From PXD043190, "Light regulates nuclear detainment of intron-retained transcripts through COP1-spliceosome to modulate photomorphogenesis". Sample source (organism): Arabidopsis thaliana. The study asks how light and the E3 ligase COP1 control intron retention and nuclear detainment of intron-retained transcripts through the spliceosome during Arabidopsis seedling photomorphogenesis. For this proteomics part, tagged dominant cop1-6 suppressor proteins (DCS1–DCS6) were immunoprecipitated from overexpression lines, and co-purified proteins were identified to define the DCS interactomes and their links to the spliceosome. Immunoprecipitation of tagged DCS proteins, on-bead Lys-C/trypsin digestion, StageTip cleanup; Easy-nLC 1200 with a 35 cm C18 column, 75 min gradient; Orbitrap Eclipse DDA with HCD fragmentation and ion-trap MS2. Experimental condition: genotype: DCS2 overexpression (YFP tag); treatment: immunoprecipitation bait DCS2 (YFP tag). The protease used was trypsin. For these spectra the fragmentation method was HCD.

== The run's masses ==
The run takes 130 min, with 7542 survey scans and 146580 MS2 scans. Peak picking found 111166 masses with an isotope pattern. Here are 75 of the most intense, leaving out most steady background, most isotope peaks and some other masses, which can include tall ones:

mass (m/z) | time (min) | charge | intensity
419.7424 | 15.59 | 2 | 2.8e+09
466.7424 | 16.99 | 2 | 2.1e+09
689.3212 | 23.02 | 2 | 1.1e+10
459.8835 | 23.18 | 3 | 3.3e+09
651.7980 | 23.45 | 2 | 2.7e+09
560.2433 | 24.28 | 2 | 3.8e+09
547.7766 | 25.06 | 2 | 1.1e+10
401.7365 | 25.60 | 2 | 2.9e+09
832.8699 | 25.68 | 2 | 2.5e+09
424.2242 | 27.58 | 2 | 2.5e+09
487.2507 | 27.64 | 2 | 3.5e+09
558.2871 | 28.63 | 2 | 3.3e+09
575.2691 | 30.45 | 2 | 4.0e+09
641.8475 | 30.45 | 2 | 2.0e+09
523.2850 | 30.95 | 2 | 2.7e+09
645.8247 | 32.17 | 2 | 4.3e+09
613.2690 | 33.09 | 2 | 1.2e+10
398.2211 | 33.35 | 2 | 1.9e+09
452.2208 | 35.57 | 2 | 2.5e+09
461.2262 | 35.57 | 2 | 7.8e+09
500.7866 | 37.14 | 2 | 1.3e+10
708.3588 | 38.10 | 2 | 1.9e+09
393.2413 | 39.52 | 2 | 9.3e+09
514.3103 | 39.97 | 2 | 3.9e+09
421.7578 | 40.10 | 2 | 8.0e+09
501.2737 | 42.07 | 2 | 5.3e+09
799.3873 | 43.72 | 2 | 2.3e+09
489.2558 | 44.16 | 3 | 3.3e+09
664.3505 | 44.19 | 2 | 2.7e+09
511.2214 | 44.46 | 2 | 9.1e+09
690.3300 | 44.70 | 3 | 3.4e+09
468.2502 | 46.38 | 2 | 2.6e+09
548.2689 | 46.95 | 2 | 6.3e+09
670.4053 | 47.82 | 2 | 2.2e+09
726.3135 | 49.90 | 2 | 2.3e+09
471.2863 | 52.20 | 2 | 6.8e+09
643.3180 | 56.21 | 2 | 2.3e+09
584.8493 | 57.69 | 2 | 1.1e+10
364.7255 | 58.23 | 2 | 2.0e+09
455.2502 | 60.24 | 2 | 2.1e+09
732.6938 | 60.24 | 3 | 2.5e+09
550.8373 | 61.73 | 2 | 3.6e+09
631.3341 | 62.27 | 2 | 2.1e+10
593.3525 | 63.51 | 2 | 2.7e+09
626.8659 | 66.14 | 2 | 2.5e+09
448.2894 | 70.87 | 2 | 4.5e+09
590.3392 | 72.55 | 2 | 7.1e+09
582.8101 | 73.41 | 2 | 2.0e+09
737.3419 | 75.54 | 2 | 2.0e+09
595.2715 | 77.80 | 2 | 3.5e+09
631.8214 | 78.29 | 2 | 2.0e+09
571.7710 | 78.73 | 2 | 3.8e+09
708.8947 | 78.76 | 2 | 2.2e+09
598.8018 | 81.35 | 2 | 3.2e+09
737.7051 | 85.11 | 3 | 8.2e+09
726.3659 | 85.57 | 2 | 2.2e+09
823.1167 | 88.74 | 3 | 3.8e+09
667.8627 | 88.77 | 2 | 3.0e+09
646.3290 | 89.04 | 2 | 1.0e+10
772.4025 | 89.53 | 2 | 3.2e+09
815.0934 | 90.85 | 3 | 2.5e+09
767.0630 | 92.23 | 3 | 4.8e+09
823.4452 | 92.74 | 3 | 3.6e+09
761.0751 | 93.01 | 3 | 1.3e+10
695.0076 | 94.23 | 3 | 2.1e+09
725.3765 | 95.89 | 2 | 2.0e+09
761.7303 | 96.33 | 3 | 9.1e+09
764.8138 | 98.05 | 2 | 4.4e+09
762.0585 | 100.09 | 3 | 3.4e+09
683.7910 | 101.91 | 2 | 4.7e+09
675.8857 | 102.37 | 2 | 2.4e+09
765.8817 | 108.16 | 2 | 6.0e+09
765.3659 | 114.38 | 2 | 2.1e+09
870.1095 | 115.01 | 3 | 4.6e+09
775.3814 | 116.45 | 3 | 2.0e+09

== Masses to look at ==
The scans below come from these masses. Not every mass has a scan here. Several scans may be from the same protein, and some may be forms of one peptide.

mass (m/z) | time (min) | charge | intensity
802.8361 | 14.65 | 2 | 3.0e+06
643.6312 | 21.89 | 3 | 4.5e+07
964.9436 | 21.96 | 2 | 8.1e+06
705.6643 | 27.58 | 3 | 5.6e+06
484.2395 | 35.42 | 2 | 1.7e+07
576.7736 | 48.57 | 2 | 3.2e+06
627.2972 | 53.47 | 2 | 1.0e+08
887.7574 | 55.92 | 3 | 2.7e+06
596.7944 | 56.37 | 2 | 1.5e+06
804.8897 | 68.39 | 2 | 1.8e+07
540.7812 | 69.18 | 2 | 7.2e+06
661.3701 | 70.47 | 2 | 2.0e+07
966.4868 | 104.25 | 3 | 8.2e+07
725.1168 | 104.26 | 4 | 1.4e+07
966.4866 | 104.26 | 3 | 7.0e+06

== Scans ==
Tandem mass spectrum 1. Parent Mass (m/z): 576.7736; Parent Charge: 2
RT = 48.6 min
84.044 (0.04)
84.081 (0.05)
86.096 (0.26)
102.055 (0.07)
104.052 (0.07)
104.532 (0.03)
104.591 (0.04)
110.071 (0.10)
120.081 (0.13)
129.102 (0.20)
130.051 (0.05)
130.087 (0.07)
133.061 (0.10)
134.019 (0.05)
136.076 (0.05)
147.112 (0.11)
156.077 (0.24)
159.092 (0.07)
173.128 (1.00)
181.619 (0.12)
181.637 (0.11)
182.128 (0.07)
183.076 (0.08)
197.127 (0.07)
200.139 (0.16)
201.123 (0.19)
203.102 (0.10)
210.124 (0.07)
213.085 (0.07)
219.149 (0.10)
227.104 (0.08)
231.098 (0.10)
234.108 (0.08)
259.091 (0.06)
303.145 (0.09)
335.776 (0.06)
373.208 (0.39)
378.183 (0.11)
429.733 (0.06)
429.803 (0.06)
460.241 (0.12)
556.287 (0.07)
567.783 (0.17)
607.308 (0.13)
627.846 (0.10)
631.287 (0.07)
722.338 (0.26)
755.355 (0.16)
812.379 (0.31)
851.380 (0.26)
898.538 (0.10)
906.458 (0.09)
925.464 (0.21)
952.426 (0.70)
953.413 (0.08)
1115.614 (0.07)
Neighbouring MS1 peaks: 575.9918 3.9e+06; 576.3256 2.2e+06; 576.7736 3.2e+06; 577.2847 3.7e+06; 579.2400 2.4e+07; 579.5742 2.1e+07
Labelled peaks: 173.13 a2, 952.43 y8, 373.21 y3, 722.34 y6, 86.10 immonium L/I, 851.38 y7, 129.10 y1-H2O, 201.12 b2, 120.08 immonium F, 607.31 y5, 460.24 y4, 147.11 y1, 231.10 internal-TE, 203.10 internal-TE-CO, 227.10 internal-PE, 102.06 immonium E, 130.09 y1-NH3, 84.08 immonium K-NH3, 84.04 immonium E-H2O
Best candidate: SLTEDFSPEK (confidence 99%)
Source protein: Protein PLASTID TRANSCRIPTIONALLY ACTIVE 16, chloroplastic (PTAC16, Q9STF2)

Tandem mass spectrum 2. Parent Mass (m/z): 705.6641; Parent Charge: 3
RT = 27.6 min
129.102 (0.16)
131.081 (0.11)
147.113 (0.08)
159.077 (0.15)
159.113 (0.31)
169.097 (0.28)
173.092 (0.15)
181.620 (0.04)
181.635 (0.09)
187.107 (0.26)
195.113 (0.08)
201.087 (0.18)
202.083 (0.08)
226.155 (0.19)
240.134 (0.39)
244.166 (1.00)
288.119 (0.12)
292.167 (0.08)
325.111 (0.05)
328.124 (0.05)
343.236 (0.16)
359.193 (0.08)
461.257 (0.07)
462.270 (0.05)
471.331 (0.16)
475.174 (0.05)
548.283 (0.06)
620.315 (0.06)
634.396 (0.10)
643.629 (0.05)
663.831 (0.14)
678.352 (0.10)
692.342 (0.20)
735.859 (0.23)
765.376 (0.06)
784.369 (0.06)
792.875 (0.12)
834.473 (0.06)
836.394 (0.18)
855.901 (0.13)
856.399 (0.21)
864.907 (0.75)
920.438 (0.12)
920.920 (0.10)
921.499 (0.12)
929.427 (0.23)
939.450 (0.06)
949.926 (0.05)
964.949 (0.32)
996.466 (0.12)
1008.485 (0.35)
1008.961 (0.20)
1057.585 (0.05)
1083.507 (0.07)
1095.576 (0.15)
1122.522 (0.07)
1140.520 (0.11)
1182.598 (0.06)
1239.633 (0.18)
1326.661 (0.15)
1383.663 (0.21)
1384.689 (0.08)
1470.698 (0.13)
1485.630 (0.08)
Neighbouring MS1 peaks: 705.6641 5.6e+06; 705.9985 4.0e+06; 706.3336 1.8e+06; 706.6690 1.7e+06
Labelled peaks: 244.17 y2, 864.91 y18++, 240.13 b3-H2O, 964.95 y20++, 159.11 a2, 169.10 b2-H2O, 187.11 b2, 735.86 y15++, 929.43 y19++, 1383.66 y14, 856.40 y18-NH3++, 692.34 y14++, 226.16 y2-H2O, 1239.63 y12, 836.39 y17++, 201.09 internal-AE, 471.33 y4, 343.24 y3, 129.10 y1-H2O, 159.08 internal-SA, 1326.66 y13, 1095.58 y10, 173.09 internal-AE-CO, 663.83 y13++, 1470.70 y15, 855.90 y18-H2O++, 921.50 y8, 920.44 y19-H2O++, 792.88 y16++, 288.12 internal-SAE, 131.08 internal-SA-CO, 634.40 y5, 920.92 y19-NH3++, 202.08 internal-SN, 292.17 internal-YK, 147.11 y1, 461.26 y8++, 834.47 y7, 548.28 y10++, 1182.60 y11, 620.32 y12++, 784.37 y16-NH3++, 462.27 internal-AYKV, 643.63 y20+++
Best candidate: VSAEGSNSGSGSSSSEAYKVPK (confidence 99%)
Source protein: Protein PLASTID TRANSCRIPTIONALLY ACTIVE 16, chloroplastic (PTAC16, Q9STF2)

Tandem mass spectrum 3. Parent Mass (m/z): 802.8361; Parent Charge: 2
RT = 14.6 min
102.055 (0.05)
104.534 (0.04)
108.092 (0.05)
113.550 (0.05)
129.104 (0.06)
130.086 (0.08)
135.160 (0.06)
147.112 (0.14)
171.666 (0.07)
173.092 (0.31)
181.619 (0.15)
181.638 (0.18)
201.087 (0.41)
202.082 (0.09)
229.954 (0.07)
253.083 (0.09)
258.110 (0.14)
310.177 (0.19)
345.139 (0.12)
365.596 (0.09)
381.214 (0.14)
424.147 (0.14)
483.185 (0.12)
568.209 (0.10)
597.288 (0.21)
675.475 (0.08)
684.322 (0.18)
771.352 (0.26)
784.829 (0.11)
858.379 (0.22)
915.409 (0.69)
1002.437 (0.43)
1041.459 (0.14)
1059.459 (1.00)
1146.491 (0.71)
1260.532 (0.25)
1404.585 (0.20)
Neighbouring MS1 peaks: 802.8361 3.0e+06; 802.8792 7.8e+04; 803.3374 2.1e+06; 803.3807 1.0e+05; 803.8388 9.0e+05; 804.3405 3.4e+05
Labelled peaks: 1059.46 y11, 1146.49 y12, 915.41 y9, 1002.44 y10, 201.09 b2, 173.09 a2, 771.35 y7, 1260.53 y13, 858.38 y8, 597.29 y5, 1404.59 y15, 310.18 y2, 684.32 y6, 147.11 y1, 381.21 y3, 258.11 b3, 345.14 b4, 202.08 internal-SN, 130.09 y1-NH3, 102.06 immonium E
Best candidate: AEGSNSGSGSSSSEAYK (confidence 99%)
Source protein: Protein PLASTID TRANSCRIPTIONALLY ACTIVE 16, chloroplastic (PTAC16, Q9STF2)

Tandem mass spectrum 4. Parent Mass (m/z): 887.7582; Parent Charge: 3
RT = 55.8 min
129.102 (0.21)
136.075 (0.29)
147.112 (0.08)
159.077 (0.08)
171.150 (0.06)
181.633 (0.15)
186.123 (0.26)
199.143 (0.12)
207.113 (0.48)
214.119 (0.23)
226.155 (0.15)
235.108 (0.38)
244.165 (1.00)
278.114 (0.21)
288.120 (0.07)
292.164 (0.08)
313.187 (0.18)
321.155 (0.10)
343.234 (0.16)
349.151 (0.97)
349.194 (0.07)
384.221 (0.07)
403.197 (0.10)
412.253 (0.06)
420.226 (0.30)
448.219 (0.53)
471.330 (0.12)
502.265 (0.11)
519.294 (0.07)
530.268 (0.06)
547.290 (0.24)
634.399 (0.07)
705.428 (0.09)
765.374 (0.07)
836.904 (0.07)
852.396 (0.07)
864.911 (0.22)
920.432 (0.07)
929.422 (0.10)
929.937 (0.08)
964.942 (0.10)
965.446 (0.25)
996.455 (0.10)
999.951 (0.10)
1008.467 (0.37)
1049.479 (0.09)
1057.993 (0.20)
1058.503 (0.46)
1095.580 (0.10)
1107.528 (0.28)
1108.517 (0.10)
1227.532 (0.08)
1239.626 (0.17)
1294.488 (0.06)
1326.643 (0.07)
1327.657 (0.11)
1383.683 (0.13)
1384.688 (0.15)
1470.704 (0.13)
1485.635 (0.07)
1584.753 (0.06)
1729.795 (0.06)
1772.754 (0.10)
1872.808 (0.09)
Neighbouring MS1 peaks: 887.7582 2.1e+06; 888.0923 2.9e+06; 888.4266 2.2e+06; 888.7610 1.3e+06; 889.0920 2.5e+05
Relative to scan 2, this peptide measures about 546.28 Da heavier. Shared peaks include that scan's y10, y12, y13, y14, y15, y18++, y19++ and y20++.
Labelled peaks: 244.17 y2, 349.15 b3, 448.22 b4, 207.11 a2, 1058.50 y22++ isotope, 235.11 b2, 1008.47 y21++, 420.23 a4, 136.08 immonium Y, 1107.53 y23++, 186.12 internal-NV-CO, 547.29 b5, 214.12 internal-NV, 864.91 y18++, 278.11 internal-YN, 129.10 y1-H2O, 1057.99 y22++, 313.19 internal-NVV, 1239.63 y12, 343.23 y3, 1384.69 y14 isotope, 226.16 y2-H2O, 1383.68 y14, 1470.70 y15, 199.14 internal-VV, 471.33 y4, 1327.66 y13 isotope, 964.94 y20++, 321.16 a3, 1095.58 y10, 929.42 y19++, 999.95 y21-NH3++, 705.43 y6, 1049.48 y22-NH3++, 292.16 internal-YK, 147.11 y1, 159.08 internal-SA, 920.43 y19-H2O++, 634.40 y5, 1326.64 y13, 288.12 internal-SAE, 519.29 a5, 530.27 b5-NH3, 1584.75 y16, 171.15 internal-VV-CO, 412.25 internal-NVVV
Best candidate: AYNVVVSAEGSNSGSGSSSSEAYKVPK (confidence 99%)
Source protein: Protein PLASTID TRANSCRIPTIONALLY ACTIVE 16, chloroplastic (PTAC16, Q9STF2)

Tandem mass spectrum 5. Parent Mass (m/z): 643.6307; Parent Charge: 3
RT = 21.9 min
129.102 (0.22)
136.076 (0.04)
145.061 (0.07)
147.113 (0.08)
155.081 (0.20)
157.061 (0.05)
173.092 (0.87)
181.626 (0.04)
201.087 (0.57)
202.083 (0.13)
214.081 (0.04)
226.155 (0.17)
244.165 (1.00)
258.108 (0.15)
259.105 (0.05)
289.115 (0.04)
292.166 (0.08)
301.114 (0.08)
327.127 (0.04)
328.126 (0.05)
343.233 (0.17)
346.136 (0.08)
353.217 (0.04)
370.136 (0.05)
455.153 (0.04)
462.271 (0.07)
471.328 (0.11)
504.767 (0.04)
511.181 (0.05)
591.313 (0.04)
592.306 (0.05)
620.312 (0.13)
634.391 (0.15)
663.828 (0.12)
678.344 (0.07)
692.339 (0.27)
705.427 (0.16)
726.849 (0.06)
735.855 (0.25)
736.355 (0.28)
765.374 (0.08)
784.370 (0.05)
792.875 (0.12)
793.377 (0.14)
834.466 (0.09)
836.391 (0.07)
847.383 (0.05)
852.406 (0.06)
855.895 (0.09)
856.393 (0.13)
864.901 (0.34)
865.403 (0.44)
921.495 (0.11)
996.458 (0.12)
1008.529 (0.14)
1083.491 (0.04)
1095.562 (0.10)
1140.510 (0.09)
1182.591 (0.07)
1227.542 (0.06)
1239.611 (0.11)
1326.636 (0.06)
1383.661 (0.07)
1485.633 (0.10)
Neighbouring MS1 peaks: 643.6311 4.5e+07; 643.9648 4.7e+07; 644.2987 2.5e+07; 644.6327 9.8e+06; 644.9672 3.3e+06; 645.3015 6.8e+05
Relative to scan 2, the neutral mass is about 186.10 Da lighter. The peaks in common include scan 2's y13, y13++, y14, y14++, y15++, y16++, y17++ and y18++.
Labelled peaks: 244.17 y2, 173.09 a2, 201.09 b2, 865.40 y18++ isotope, 864.90 y18++, 736.36 y15++ isotope, 692.34 y14++, 735.86 y15++, 129.10 y1-H2O, 343.23 y3, 226.16 y2-H2O, 705.43 y6, 634.39 y5, 258.11 b3, 1008.53 y9, 793.38 y16++ isotope, 856.39 y18-NH3++, 620.31 y12++, 202.08 internal-SN, 663.83 y13++, 792.88 y16++, 921.50 y8, 1239.61 y12, 471.33 y4, 1095.56 y10, 855.90 y18-H2O++, 834.47 y7, 147.11 y1, 292.17 internal-YK, 346.14 internal-GSNS, 145.06 internal-GS, 462.27 internal-AYKV, 836.39 y17++, 1383.66 y14, 1182.59 y11, 1326.64 y13, 726.85 y15-H2O++, 784.37 y16-NH3++, 259.11 internal-GSN, 353.22 y6++, 327.13 b4-H2O, 289.12 internal-SNS, 136.08 immonium Y, 504.77 y9++
Best candidate: AEGSNSGSGSSSSEAYKVPK (confidence 99%)
Source protein: Protein PLASTID TRANSCRIPTIONALLY ACTIVE 16, chloroplastic (PTAC16, Q9STF2)

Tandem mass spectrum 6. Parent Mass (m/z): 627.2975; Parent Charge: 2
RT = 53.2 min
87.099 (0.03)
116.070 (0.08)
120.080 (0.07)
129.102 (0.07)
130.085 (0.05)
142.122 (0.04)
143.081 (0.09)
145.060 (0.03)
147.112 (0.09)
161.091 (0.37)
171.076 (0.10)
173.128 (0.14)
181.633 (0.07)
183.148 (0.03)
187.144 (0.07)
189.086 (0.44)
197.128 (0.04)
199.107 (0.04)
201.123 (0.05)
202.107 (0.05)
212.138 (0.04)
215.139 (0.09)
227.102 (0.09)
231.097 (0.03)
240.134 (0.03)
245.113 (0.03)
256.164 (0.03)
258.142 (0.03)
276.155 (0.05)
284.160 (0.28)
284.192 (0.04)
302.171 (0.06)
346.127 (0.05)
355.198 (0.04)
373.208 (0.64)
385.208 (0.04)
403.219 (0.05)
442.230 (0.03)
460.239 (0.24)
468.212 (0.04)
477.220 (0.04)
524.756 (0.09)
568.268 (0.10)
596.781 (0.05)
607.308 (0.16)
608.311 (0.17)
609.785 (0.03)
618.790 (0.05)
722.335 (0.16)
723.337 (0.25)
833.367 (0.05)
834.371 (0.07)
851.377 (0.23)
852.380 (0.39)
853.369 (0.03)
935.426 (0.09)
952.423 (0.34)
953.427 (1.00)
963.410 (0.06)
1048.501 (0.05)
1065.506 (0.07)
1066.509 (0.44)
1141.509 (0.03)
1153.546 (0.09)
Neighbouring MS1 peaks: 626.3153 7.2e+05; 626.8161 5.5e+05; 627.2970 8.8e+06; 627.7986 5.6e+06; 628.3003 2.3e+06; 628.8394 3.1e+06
Relative to scan 1, the neutral mass is about 101.05 Da heavier. Recurring here: scan 1's y1, y3, y4, y5, y6, y7 and y8. Moved by the same mass: that scan's b2 to 302.17 (b3 here).
Labelled peaks: 373.21 y3, 189.09 b2, 161.09 a2, 952.42 y8, 284.16 b3-H2O, 460.24 y4, 851.38 y7, 607.31 y5, 722.34 y6, 173.13 internal-SL-CO, 171.08 b2-H2O, 215.14 internal-LT, 227.10 internal-PE, 147.11 y1, 187.14 internal-LT-CO, 129.10 y1-H2O, 1065.51 y9, 120.08 immonium F, 302.17 b3, 618.79 precursor-NH3++, 201.12 internal-SL, 130.09 y1-NH3, 833.37 y7-H2O, 403.22 b4, 276.16 y2, 197.13 internal-LT-H2O, 355.20 y3-H2O, 199.11 internal-PE-CO, 385.21 b4-H2O, 258.14 y2-H2O, 231.10 internal-TE, 442.23 y4-H2O
Best candidate: TSLTEDFSPEK (confidence 99%)
Source protein: Protein PLASTID TRANSCRIPTIONALLY ACTIVE 16, chloroplastic (PTAC16, Q9STF2)

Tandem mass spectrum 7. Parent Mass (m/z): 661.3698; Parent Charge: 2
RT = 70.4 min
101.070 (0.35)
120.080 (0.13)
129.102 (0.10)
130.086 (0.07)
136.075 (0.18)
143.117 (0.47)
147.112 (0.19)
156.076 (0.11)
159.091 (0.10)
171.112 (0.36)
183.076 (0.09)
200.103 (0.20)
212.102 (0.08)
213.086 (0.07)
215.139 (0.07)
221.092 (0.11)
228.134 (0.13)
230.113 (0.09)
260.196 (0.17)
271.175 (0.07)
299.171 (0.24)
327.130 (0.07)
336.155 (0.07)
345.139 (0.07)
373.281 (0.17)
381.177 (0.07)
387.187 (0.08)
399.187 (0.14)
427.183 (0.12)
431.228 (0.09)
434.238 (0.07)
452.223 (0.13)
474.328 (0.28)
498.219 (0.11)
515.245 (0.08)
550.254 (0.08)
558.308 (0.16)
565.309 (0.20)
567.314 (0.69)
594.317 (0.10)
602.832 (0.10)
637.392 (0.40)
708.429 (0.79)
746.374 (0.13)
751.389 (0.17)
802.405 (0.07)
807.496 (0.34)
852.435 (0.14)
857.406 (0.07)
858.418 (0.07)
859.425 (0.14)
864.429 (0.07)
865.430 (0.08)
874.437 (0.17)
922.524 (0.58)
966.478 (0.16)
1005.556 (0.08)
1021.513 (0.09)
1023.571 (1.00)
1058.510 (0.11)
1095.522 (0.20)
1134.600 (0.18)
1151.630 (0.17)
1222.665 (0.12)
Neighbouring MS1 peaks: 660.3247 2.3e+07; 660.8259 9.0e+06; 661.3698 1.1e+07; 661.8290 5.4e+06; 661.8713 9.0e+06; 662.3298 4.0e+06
Labelled peaks: 1023.57 y9, 708.43 y6, 567.31 y10-H2O++, 922.52 y8, 143.12 a2, 637.39 y5, 171.11 b2, 101.07 immonium Q, 807.50 y7, 474.33 y4, 299.17 b3, 200.10 internal-AQ, 147.11 y1, 1134.60 y10-NH3, 136.08 immonium Y, 260.20 y2, 373.28 y3, 1151.63 y10, 1222.67 y11, 498.22 b5-NH3, 602.83 y11-H2O++, 129.10 y1-H2O, 230.11 internal-QT, 212.10 internal-QT-H2O, 515.25 b5, 1005.56 y9-H2O, 387.19 internal-TDVA, 271.18 a3, 215.14 internal-TL, 327.13 internal-QTD-H2O, 336.16 internal-AYT, 130.09 y1-NH3, 345.14 internal-QTD
Best candidate: VAQTDVAYTLIK (confidence 99%)
Source protein: Protein PLASTID TRANSCRIPTIONALLY ACTIVE 16, chloroplastic (PTAC16, Q9STF2)
Another precursor seems to contribute: LNENTWLNYR (2+, m/z 661.83): 228.13 b2, 452.22 y3, 565.31 y4, 751.39 y5, 852.44 y6, 966.48 y7, 1095.52 y8

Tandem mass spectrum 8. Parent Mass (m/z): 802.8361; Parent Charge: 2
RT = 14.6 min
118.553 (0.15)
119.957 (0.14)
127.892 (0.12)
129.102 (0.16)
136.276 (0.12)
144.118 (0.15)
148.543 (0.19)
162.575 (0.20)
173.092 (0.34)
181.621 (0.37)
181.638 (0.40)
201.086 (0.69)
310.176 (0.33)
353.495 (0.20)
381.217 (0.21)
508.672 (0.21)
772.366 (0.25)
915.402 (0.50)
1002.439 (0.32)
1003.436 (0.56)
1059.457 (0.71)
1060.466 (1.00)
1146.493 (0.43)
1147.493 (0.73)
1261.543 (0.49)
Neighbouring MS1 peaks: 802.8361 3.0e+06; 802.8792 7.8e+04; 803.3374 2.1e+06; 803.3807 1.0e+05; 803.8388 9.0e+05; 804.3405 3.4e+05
Same precursor as scan 3 and at about the same time. Shared peaks include scan 3's b2, y2, y3, y9, y10, y11 and y12.
Labelled peaks: 1059.46 y11, 201.09 b2, 915.40 y9, 1146.49 y12, 173.09 a2, 310.18 y2, 1002.44 y10, 381.22 y3, 129.10 y1-H2O
Best candidate: AEGSNSGSGSSSSEAYK (confidence 90%)
Source protein: Protein PLASTID TRANSCRIPTIONALLY ACTIVE 16, chloroplastic (PTAC16, Q9STF2)

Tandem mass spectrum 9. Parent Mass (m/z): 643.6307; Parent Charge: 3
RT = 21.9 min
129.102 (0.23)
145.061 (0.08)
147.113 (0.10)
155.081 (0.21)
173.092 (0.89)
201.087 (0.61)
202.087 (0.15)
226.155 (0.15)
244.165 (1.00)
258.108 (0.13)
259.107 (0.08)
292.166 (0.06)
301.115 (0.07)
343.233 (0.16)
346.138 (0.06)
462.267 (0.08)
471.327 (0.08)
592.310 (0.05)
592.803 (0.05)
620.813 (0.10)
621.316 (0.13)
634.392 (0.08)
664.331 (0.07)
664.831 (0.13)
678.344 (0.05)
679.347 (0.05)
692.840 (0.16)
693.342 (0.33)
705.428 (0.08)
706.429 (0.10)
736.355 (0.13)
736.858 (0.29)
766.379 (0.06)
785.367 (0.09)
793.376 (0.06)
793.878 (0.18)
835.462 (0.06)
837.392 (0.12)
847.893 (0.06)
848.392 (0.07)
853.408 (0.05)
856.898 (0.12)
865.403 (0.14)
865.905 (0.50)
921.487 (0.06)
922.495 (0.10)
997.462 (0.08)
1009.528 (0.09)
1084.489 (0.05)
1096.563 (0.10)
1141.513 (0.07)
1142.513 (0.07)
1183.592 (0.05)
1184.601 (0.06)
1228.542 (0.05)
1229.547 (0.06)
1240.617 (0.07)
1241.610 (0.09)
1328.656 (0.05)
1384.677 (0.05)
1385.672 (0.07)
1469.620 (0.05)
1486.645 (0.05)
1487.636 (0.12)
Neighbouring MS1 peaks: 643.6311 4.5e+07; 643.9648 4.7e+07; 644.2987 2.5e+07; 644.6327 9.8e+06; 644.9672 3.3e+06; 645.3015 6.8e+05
The same precursor as scan 5 and at about the same time. Recurring here: scan 5's b2, b3, y1, y2, y3, y4, y5 and y6.
Labelled peaks: 244.17 y2, 173.09 a2, 201.09 b2, 129.10 y1-H2O, 343.23 y3, 226.16 y2-H2O, 258.11 b3, 147.11 y1, 471.33 y4, 705.43 y6, 634.39 y5, 462.27 internal-AYKV, 346.14 internal-GSNS
Best candidate: AEGSNSGSGSSSSEAYKVPK (confidence 90%)
Source protein: Protein PLASTID TRANSCRIPTIONALLY ACTIVE 16, chloroplastic (PTAC16, Q9STF2)

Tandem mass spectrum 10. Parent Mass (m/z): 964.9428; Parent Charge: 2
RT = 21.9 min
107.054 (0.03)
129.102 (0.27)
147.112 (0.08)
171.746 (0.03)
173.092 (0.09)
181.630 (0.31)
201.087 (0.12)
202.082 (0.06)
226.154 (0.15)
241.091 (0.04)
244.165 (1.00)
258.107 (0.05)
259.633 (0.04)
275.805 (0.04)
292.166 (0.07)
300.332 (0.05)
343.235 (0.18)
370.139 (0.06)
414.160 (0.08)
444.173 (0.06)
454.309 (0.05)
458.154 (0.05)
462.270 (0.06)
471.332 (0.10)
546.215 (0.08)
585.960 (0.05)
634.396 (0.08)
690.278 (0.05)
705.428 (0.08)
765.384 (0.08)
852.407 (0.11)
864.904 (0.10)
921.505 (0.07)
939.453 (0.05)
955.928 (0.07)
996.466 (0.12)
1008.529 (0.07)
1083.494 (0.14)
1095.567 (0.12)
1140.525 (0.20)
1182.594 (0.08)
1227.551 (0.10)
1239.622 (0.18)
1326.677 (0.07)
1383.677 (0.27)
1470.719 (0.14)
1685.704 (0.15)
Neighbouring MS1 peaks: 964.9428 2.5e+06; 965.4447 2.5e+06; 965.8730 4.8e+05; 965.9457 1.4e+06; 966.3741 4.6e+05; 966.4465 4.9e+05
Same neutral mass as scan 5, in a different charge state and at about the same time. Recurring here: scan 5's y6, y8, y9, y10, y11, y12, y14 and y18++.
Labelled peaks: 244.17 y2, 1383.68 y14, 129.10 y1-H2O, 1239.62 y12, 343.24 y3, 1685.70 b18, 226.15 y2-H2O, 1470.72 y15, 201.09 b2, 1095.57 y10, 471.33 y4, 864.90 y18++, 173.09 a2, 705.43 y6, 546.22 b6, 634.40 y5, 1182.59 y11, 147.11 y1, 955.93 precursor-H2O++, 921.51 y8, 292.17 internal-YK, 1326.68 y13, 1008.53 y9, 462.27 internal-AYKV, 202.08 internal-SN, 690.28 b8, 258.11 b3, 454.31 y4-NH3
Best candidate: AEGSNSGSGSSSSEAYKVPK (confidence 99%)
Source protein: Protein PLASTID TRANSCRIPTIONALLY ACTIVE 16, chloroplastic (PTAC16, Q9STF2)

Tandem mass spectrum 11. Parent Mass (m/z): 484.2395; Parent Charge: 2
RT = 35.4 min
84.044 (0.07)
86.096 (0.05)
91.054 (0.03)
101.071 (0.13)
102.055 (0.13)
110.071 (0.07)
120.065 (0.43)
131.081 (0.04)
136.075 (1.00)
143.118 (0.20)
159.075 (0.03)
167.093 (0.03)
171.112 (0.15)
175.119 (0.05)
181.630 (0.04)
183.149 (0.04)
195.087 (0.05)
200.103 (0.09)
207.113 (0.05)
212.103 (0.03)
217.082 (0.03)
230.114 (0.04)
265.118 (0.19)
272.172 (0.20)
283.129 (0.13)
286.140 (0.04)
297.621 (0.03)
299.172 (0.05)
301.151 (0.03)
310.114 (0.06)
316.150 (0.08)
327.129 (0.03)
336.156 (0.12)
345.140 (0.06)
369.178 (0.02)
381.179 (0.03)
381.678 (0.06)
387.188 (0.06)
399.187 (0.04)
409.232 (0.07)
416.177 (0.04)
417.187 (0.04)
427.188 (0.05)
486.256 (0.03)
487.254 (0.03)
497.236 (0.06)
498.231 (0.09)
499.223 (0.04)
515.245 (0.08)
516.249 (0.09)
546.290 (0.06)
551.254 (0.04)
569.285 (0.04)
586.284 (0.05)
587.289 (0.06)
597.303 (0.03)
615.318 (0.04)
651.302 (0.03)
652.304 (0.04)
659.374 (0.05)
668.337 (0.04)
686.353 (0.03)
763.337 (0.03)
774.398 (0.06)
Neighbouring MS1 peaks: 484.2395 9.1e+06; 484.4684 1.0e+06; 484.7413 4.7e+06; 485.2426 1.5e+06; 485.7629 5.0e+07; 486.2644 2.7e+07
Against scan 7, this peptide measures about 354.26 Da lighter. Shared peaks include scan 7's b2, b3 and b5. Moved by the same mass: scan 7's y4 to 120.07 (y1 here), y5 to 283.13 (y2 here).
Labelled peaks: 136.08 immonium Y, 120.07 y1, 143.12 a2, 265.12 y2-H2O, 171.11 b2, 102.06 y1-H2O, 101.07 immonium Q, 283.13 y2, 336.16 y3-H2O, 200.10 internal-AQ, 316.15 internal-TDV, 515.25 b5, 84.04 immonium Q-NH3, 387.19 internal-TDVA, 497.24 b5-H2O, 345.14 internal-QTD, 299.17 b3, 230.11 internal-QT, 416.18 internal-AQTD, 286.14 internal-DVA, 487.25 a5, 327.13 internal-QTD-H2O, 301.15 internal-AQT, 217.08 internal-TD, 212.10 internal-QT-H2O, 651.30 y6-H2O
Best candidate: VAQTDVAYT (confidence 98%)
Source protein: Protein PLASTID TRANSCRIPTIONALLY ACTIVE 16, chloroplastic (PTAC16, Q9STF2)

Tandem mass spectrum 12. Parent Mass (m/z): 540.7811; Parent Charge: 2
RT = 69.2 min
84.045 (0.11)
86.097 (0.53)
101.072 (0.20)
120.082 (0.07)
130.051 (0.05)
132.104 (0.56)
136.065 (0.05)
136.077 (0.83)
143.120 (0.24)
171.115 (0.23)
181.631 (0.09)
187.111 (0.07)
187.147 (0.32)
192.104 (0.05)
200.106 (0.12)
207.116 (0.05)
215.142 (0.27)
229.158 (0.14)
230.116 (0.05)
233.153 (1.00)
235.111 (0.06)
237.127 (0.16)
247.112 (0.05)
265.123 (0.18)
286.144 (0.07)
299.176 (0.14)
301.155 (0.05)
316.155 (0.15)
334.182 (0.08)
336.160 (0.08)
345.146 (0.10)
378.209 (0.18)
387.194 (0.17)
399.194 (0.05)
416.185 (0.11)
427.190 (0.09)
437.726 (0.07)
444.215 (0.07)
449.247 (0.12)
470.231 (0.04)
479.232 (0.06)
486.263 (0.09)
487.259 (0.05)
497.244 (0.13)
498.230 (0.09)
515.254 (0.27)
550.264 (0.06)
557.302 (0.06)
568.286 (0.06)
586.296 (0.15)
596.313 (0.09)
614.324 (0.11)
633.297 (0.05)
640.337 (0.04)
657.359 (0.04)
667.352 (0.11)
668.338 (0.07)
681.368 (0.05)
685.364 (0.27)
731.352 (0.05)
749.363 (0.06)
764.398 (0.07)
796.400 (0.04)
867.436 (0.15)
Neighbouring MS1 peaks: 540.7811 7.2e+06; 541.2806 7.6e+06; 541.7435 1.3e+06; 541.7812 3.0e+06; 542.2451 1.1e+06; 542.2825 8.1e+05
Against scan 11, this peptide measures about 113.08 Da heavier. The peaks in common include scan 11's b2, b3 and b5. Shifted by that mass: that scan's y1 to 233.15 (y2 here).
Labelled peaks: 233.15 y2, 136.08 immonium Y, 132.10 y1, 86.10 immonium L/I, 685.36 b7, 215.14 y2-H2O, 515.25 b5, 143.12 a2, 171.12 b2, 101.07 immonium Q, 265.12 internal-YT, 378.21 y3-H2O, 387.19 internal-TDVA, 237.13 internal-YT-CO, 316.16 internal-TDV, 299.18 b3, 497.24 b5-H2O, 200.11 internal-AQ, 449.25 y4-H2O, 84.05 immonium Q-NH3, 416.19 internal-AQTD, 667.35 b7-H2O, 614.32 b6, 345.15 internal-QTD, 498.23 b5-NH3, 596.31 b6-H2O, 336.16 internal-AYT, 334.18 internal-VAY, 444.22 internal-QTDV, 764.40 y7-H2O, 286.14 internal-DVA, 668.34 b7-NH3, 235.11 internal-AY, 247.11 internal-YT-H2O, 301.16 internal-AQT, 230.12 internal-QT, 207.12 internal-AY-CO, 487.26 a5
Best candidate: VAQTDVAYTL (confidence 99%)
Source protein: Protein PLASTID TRANSCRIPTIONALLY ACTIVE 16, chloroplastic (PTAC16, Q9STF2)

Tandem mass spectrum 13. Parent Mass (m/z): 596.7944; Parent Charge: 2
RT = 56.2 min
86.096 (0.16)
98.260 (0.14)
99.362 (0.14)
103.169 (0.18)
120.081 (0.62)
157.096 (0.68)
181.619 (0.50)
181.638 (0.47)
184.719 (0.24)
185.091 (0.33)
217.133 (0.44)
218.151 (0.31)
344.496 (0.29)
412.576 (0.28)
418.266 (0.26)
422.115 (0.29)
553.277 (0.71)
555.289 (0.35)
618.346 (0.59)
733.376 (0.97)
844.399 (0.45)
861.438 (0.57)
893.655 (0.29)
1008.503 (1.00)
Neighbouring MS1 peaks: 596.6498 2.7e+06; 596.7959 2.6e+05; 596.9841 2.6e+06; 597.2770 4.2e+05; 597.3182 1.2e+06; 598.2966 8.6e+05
Labelled peaks: 1008.50 y9, 733.38 y7, 553.28 y10++, 157.10 a2, 120.08 immonium F, 618.35 y6, 861.44 y8, 844.40 y8-NH3, 185.09 b2, 218.15 y2, 418.27 y4, 86.10 immonium L/I
Best candidate: SPFQDAESIAK (confidence 99%)
Source protein: Protein PLASTID TRANSCRIPTIONALLY ACTIVE 16, chloroplastic (PTAC16, Q9STF2)

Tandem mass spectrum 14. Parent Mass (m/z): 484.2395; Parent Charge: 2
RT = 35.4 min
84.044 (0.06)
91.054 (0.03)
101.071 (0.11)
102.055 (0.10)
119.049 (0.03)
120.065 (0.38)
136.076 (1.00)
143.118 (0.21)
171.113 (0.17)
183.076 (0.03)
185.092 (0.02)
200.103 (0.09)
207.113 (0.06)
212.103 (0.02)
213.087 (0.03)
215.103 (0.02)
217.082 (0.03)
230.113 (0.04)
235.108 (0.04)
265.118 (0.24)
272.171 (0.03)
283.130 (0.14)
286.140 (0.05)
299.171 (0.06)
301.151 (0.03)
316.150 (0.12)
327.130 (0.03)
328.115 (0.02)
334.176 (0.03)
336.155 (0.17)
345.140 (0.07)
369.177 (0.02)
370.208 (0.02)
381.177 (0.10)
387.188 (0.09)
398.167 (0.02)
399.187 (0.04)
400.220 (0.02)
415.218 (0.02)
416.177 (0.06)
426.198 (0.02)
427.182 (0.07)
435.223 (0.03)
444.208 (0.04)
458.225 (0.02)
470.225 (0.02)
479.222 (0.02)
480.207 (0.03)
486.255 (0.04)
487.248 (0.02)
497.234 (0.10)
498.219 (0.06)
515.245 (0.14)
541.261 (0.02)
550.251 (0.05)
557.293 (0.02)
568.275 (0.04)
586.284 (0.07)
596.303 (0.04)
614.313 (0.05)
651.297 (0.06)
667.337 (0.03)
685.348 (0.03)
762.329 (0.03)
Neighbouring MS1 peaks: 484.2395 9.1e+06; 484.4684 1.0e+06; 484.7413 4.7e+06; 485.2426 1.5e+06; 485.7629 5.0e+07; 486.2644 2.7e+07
The same precursor as scan 11 and at about the same time. The peaks in common include that scan's b2, b3, b5, y1 and y2.
Labelled peaks: 136.08 immonium Y, 120.07 y1, 265.12 y2-H2O, 143.12 a2, 336.16 y3-H2O, 171.11 b2, 283.13 y2, 515.25 b5, 316.15 internal-TDV, 101.07 immonium Q, 102.06 y1-H2O, 497.23 b5-H2O, 200.10 internal-AQ, 387.19 internal-TDVA, 345.14 internal-QTD, 416.18 internal-AQTD, 498.22 b5-NH3, 299.17 b3, 651.30 y6-H2O, 207.11 internal-AY-CO, 84.04 immonium Q-NH3, 614.31 b6, 550.25 y5-H2O, 286.14 internal-DVA, 444.21 internal-QTDV, 235.11 internal-AY, 596.30 b6-H2O, 230.11 internal-QT, 685.35 b7, 327.13 internal-QTD-H2O, 667.34 b7-H2O, 217.08 internal-TD, 435.22 y4-H2O, 334.18 internal-VAY, 301.15 internal-AQT, 212.10 internal-QT-H2O, 215.10 internal-DV, 487.25 a5, 400.22 b4
Best candidate: VAQTDVAYT (confidence 99%)
Source protein: Protein PLASTID TRANSCRIPTIONALLY ACTIVE 16, chloroplastic (PTAC16, Q9STF2)

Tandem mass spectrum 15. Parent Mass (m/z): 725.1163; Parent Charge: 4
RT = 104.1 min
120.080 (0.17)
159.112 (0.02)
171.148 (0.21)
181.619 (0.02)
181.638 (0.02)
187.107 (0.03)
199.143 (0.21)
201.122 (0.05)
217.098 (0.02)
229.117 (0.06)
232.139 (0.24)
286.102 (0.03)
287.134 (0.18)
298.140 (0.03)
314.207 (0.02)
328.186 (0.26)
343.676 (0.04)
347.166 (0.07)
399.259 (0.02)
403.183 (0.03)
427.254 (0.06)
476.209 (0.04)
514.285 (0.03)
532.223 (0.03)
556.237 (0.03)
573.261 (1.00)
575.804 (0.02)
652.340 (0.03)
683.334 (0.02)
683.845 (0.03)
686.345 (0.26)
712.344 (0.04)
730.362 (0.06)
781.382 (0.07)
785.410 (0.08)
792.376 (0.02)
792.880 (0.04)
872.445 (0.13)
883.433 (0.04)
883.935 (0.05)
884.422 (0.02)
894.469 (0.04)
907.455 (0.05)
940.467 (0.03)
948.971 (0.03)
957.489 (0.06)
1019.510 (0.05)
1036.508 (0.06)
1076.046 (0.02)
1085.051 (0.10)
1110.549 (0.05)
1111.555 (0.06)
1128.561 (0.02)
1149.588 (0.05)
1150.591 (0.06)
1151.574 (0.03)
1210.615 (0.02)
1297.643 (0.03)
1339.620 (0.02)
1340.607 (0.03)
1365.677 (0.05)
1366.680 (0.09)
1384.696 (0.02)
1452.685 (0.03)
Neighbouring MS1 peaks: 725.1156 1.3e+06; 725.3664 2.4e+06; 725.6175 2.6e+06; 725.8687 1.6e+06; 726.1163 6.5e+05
Labelled peaks: 573.26 y5, 328.19 b3, 686.35 y6, 232.14 y2, 199.14 b2, 171.15 a2, 287.13 y5++, 120.08 immonium F, 872.45 y8, 785.41 y7, 347.17 y3, 427.25 b4, 229.12 internal-VE, 730.36 b7, 201.12 internal-VE-CO, 883.94 b17++ isotope, 1019.51 y9, 343.68 y6++, 476.21 y4, 712.34 b7-H2O, 883.43 b17++, 187.11 internal-VS, 556.24 y5-NH3, 652.34 internal-PSRPVD, 403.18 internal-VSTD, 514.29 b5, 1076.05 y20-NH3++, 159.11 internal-VS-CO, 399.26 a4
Best candidate: VVEVSTDPSAPSRPVDELFSVIPEDGR (confidence 99%)
Source protein: Protein PLASTID TRANSCRIPTIONALLY ACTIVE 16, chloroplastic (PTAC16, Q9STF2)

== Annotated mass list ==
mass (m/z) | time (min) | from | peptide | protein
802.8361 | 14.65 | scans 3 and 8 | AEGSNSGSGSSSSEAYK | PTAC16
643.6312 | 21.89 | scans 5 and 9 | AEGSNSGSGSSSSEAYKVPK | PTAC16
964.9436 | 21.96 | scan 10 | AEGSNSGSGSSSSEAYKVPK | PTAC16
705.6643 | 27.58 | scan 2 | VSAEGSNSGSGSSSSEAYKVPK | PTAC16
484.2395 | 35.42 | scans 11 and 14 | VAQTDVAYT | PTAC16
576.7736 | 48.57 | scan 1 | SLTEDFSPEK | PTAC16
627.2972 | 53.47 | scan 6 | TSLTEDFSPEK | PTAC16
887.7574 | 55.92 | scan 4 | AYNVVVSAEGSNSGSGSSSSEAYKVPK | PTAC16
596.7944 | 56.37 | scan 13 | SPFQDAESIAK | PTAC16
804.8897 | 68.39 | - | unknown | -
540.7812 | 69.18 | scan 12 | VAQTDVAYTL | PTAC16
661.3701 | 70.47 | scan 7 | VAQTDVAYTLIK | PTAC16
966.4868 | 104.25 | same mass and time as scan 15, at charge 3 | VVEVSTDPSAPSRPVDELFSVIPEDGR | PTAC16
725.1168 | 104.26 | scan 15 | VVEVSTDPSAPSRPVDELFSVIPEDGR | PTAC16
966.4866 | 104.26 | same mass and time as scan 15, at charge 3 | VVEVSTDPSAPSRPVDELFSVIPEDGR | PTAC16

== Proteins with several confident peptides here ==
- Scans 1, 2, 3, 4, 5, 6, 7, 8, 9, 10, 11, 12, 13, 14 and 15: 11 peptides of Protein PLASTID TRANSCRIPTIONALLY ACTIVE 16, chloroplastic (PTAC16, Q9STF2). These scans cover residues 154-164, 249-298 and 319-345 of its 510 residues.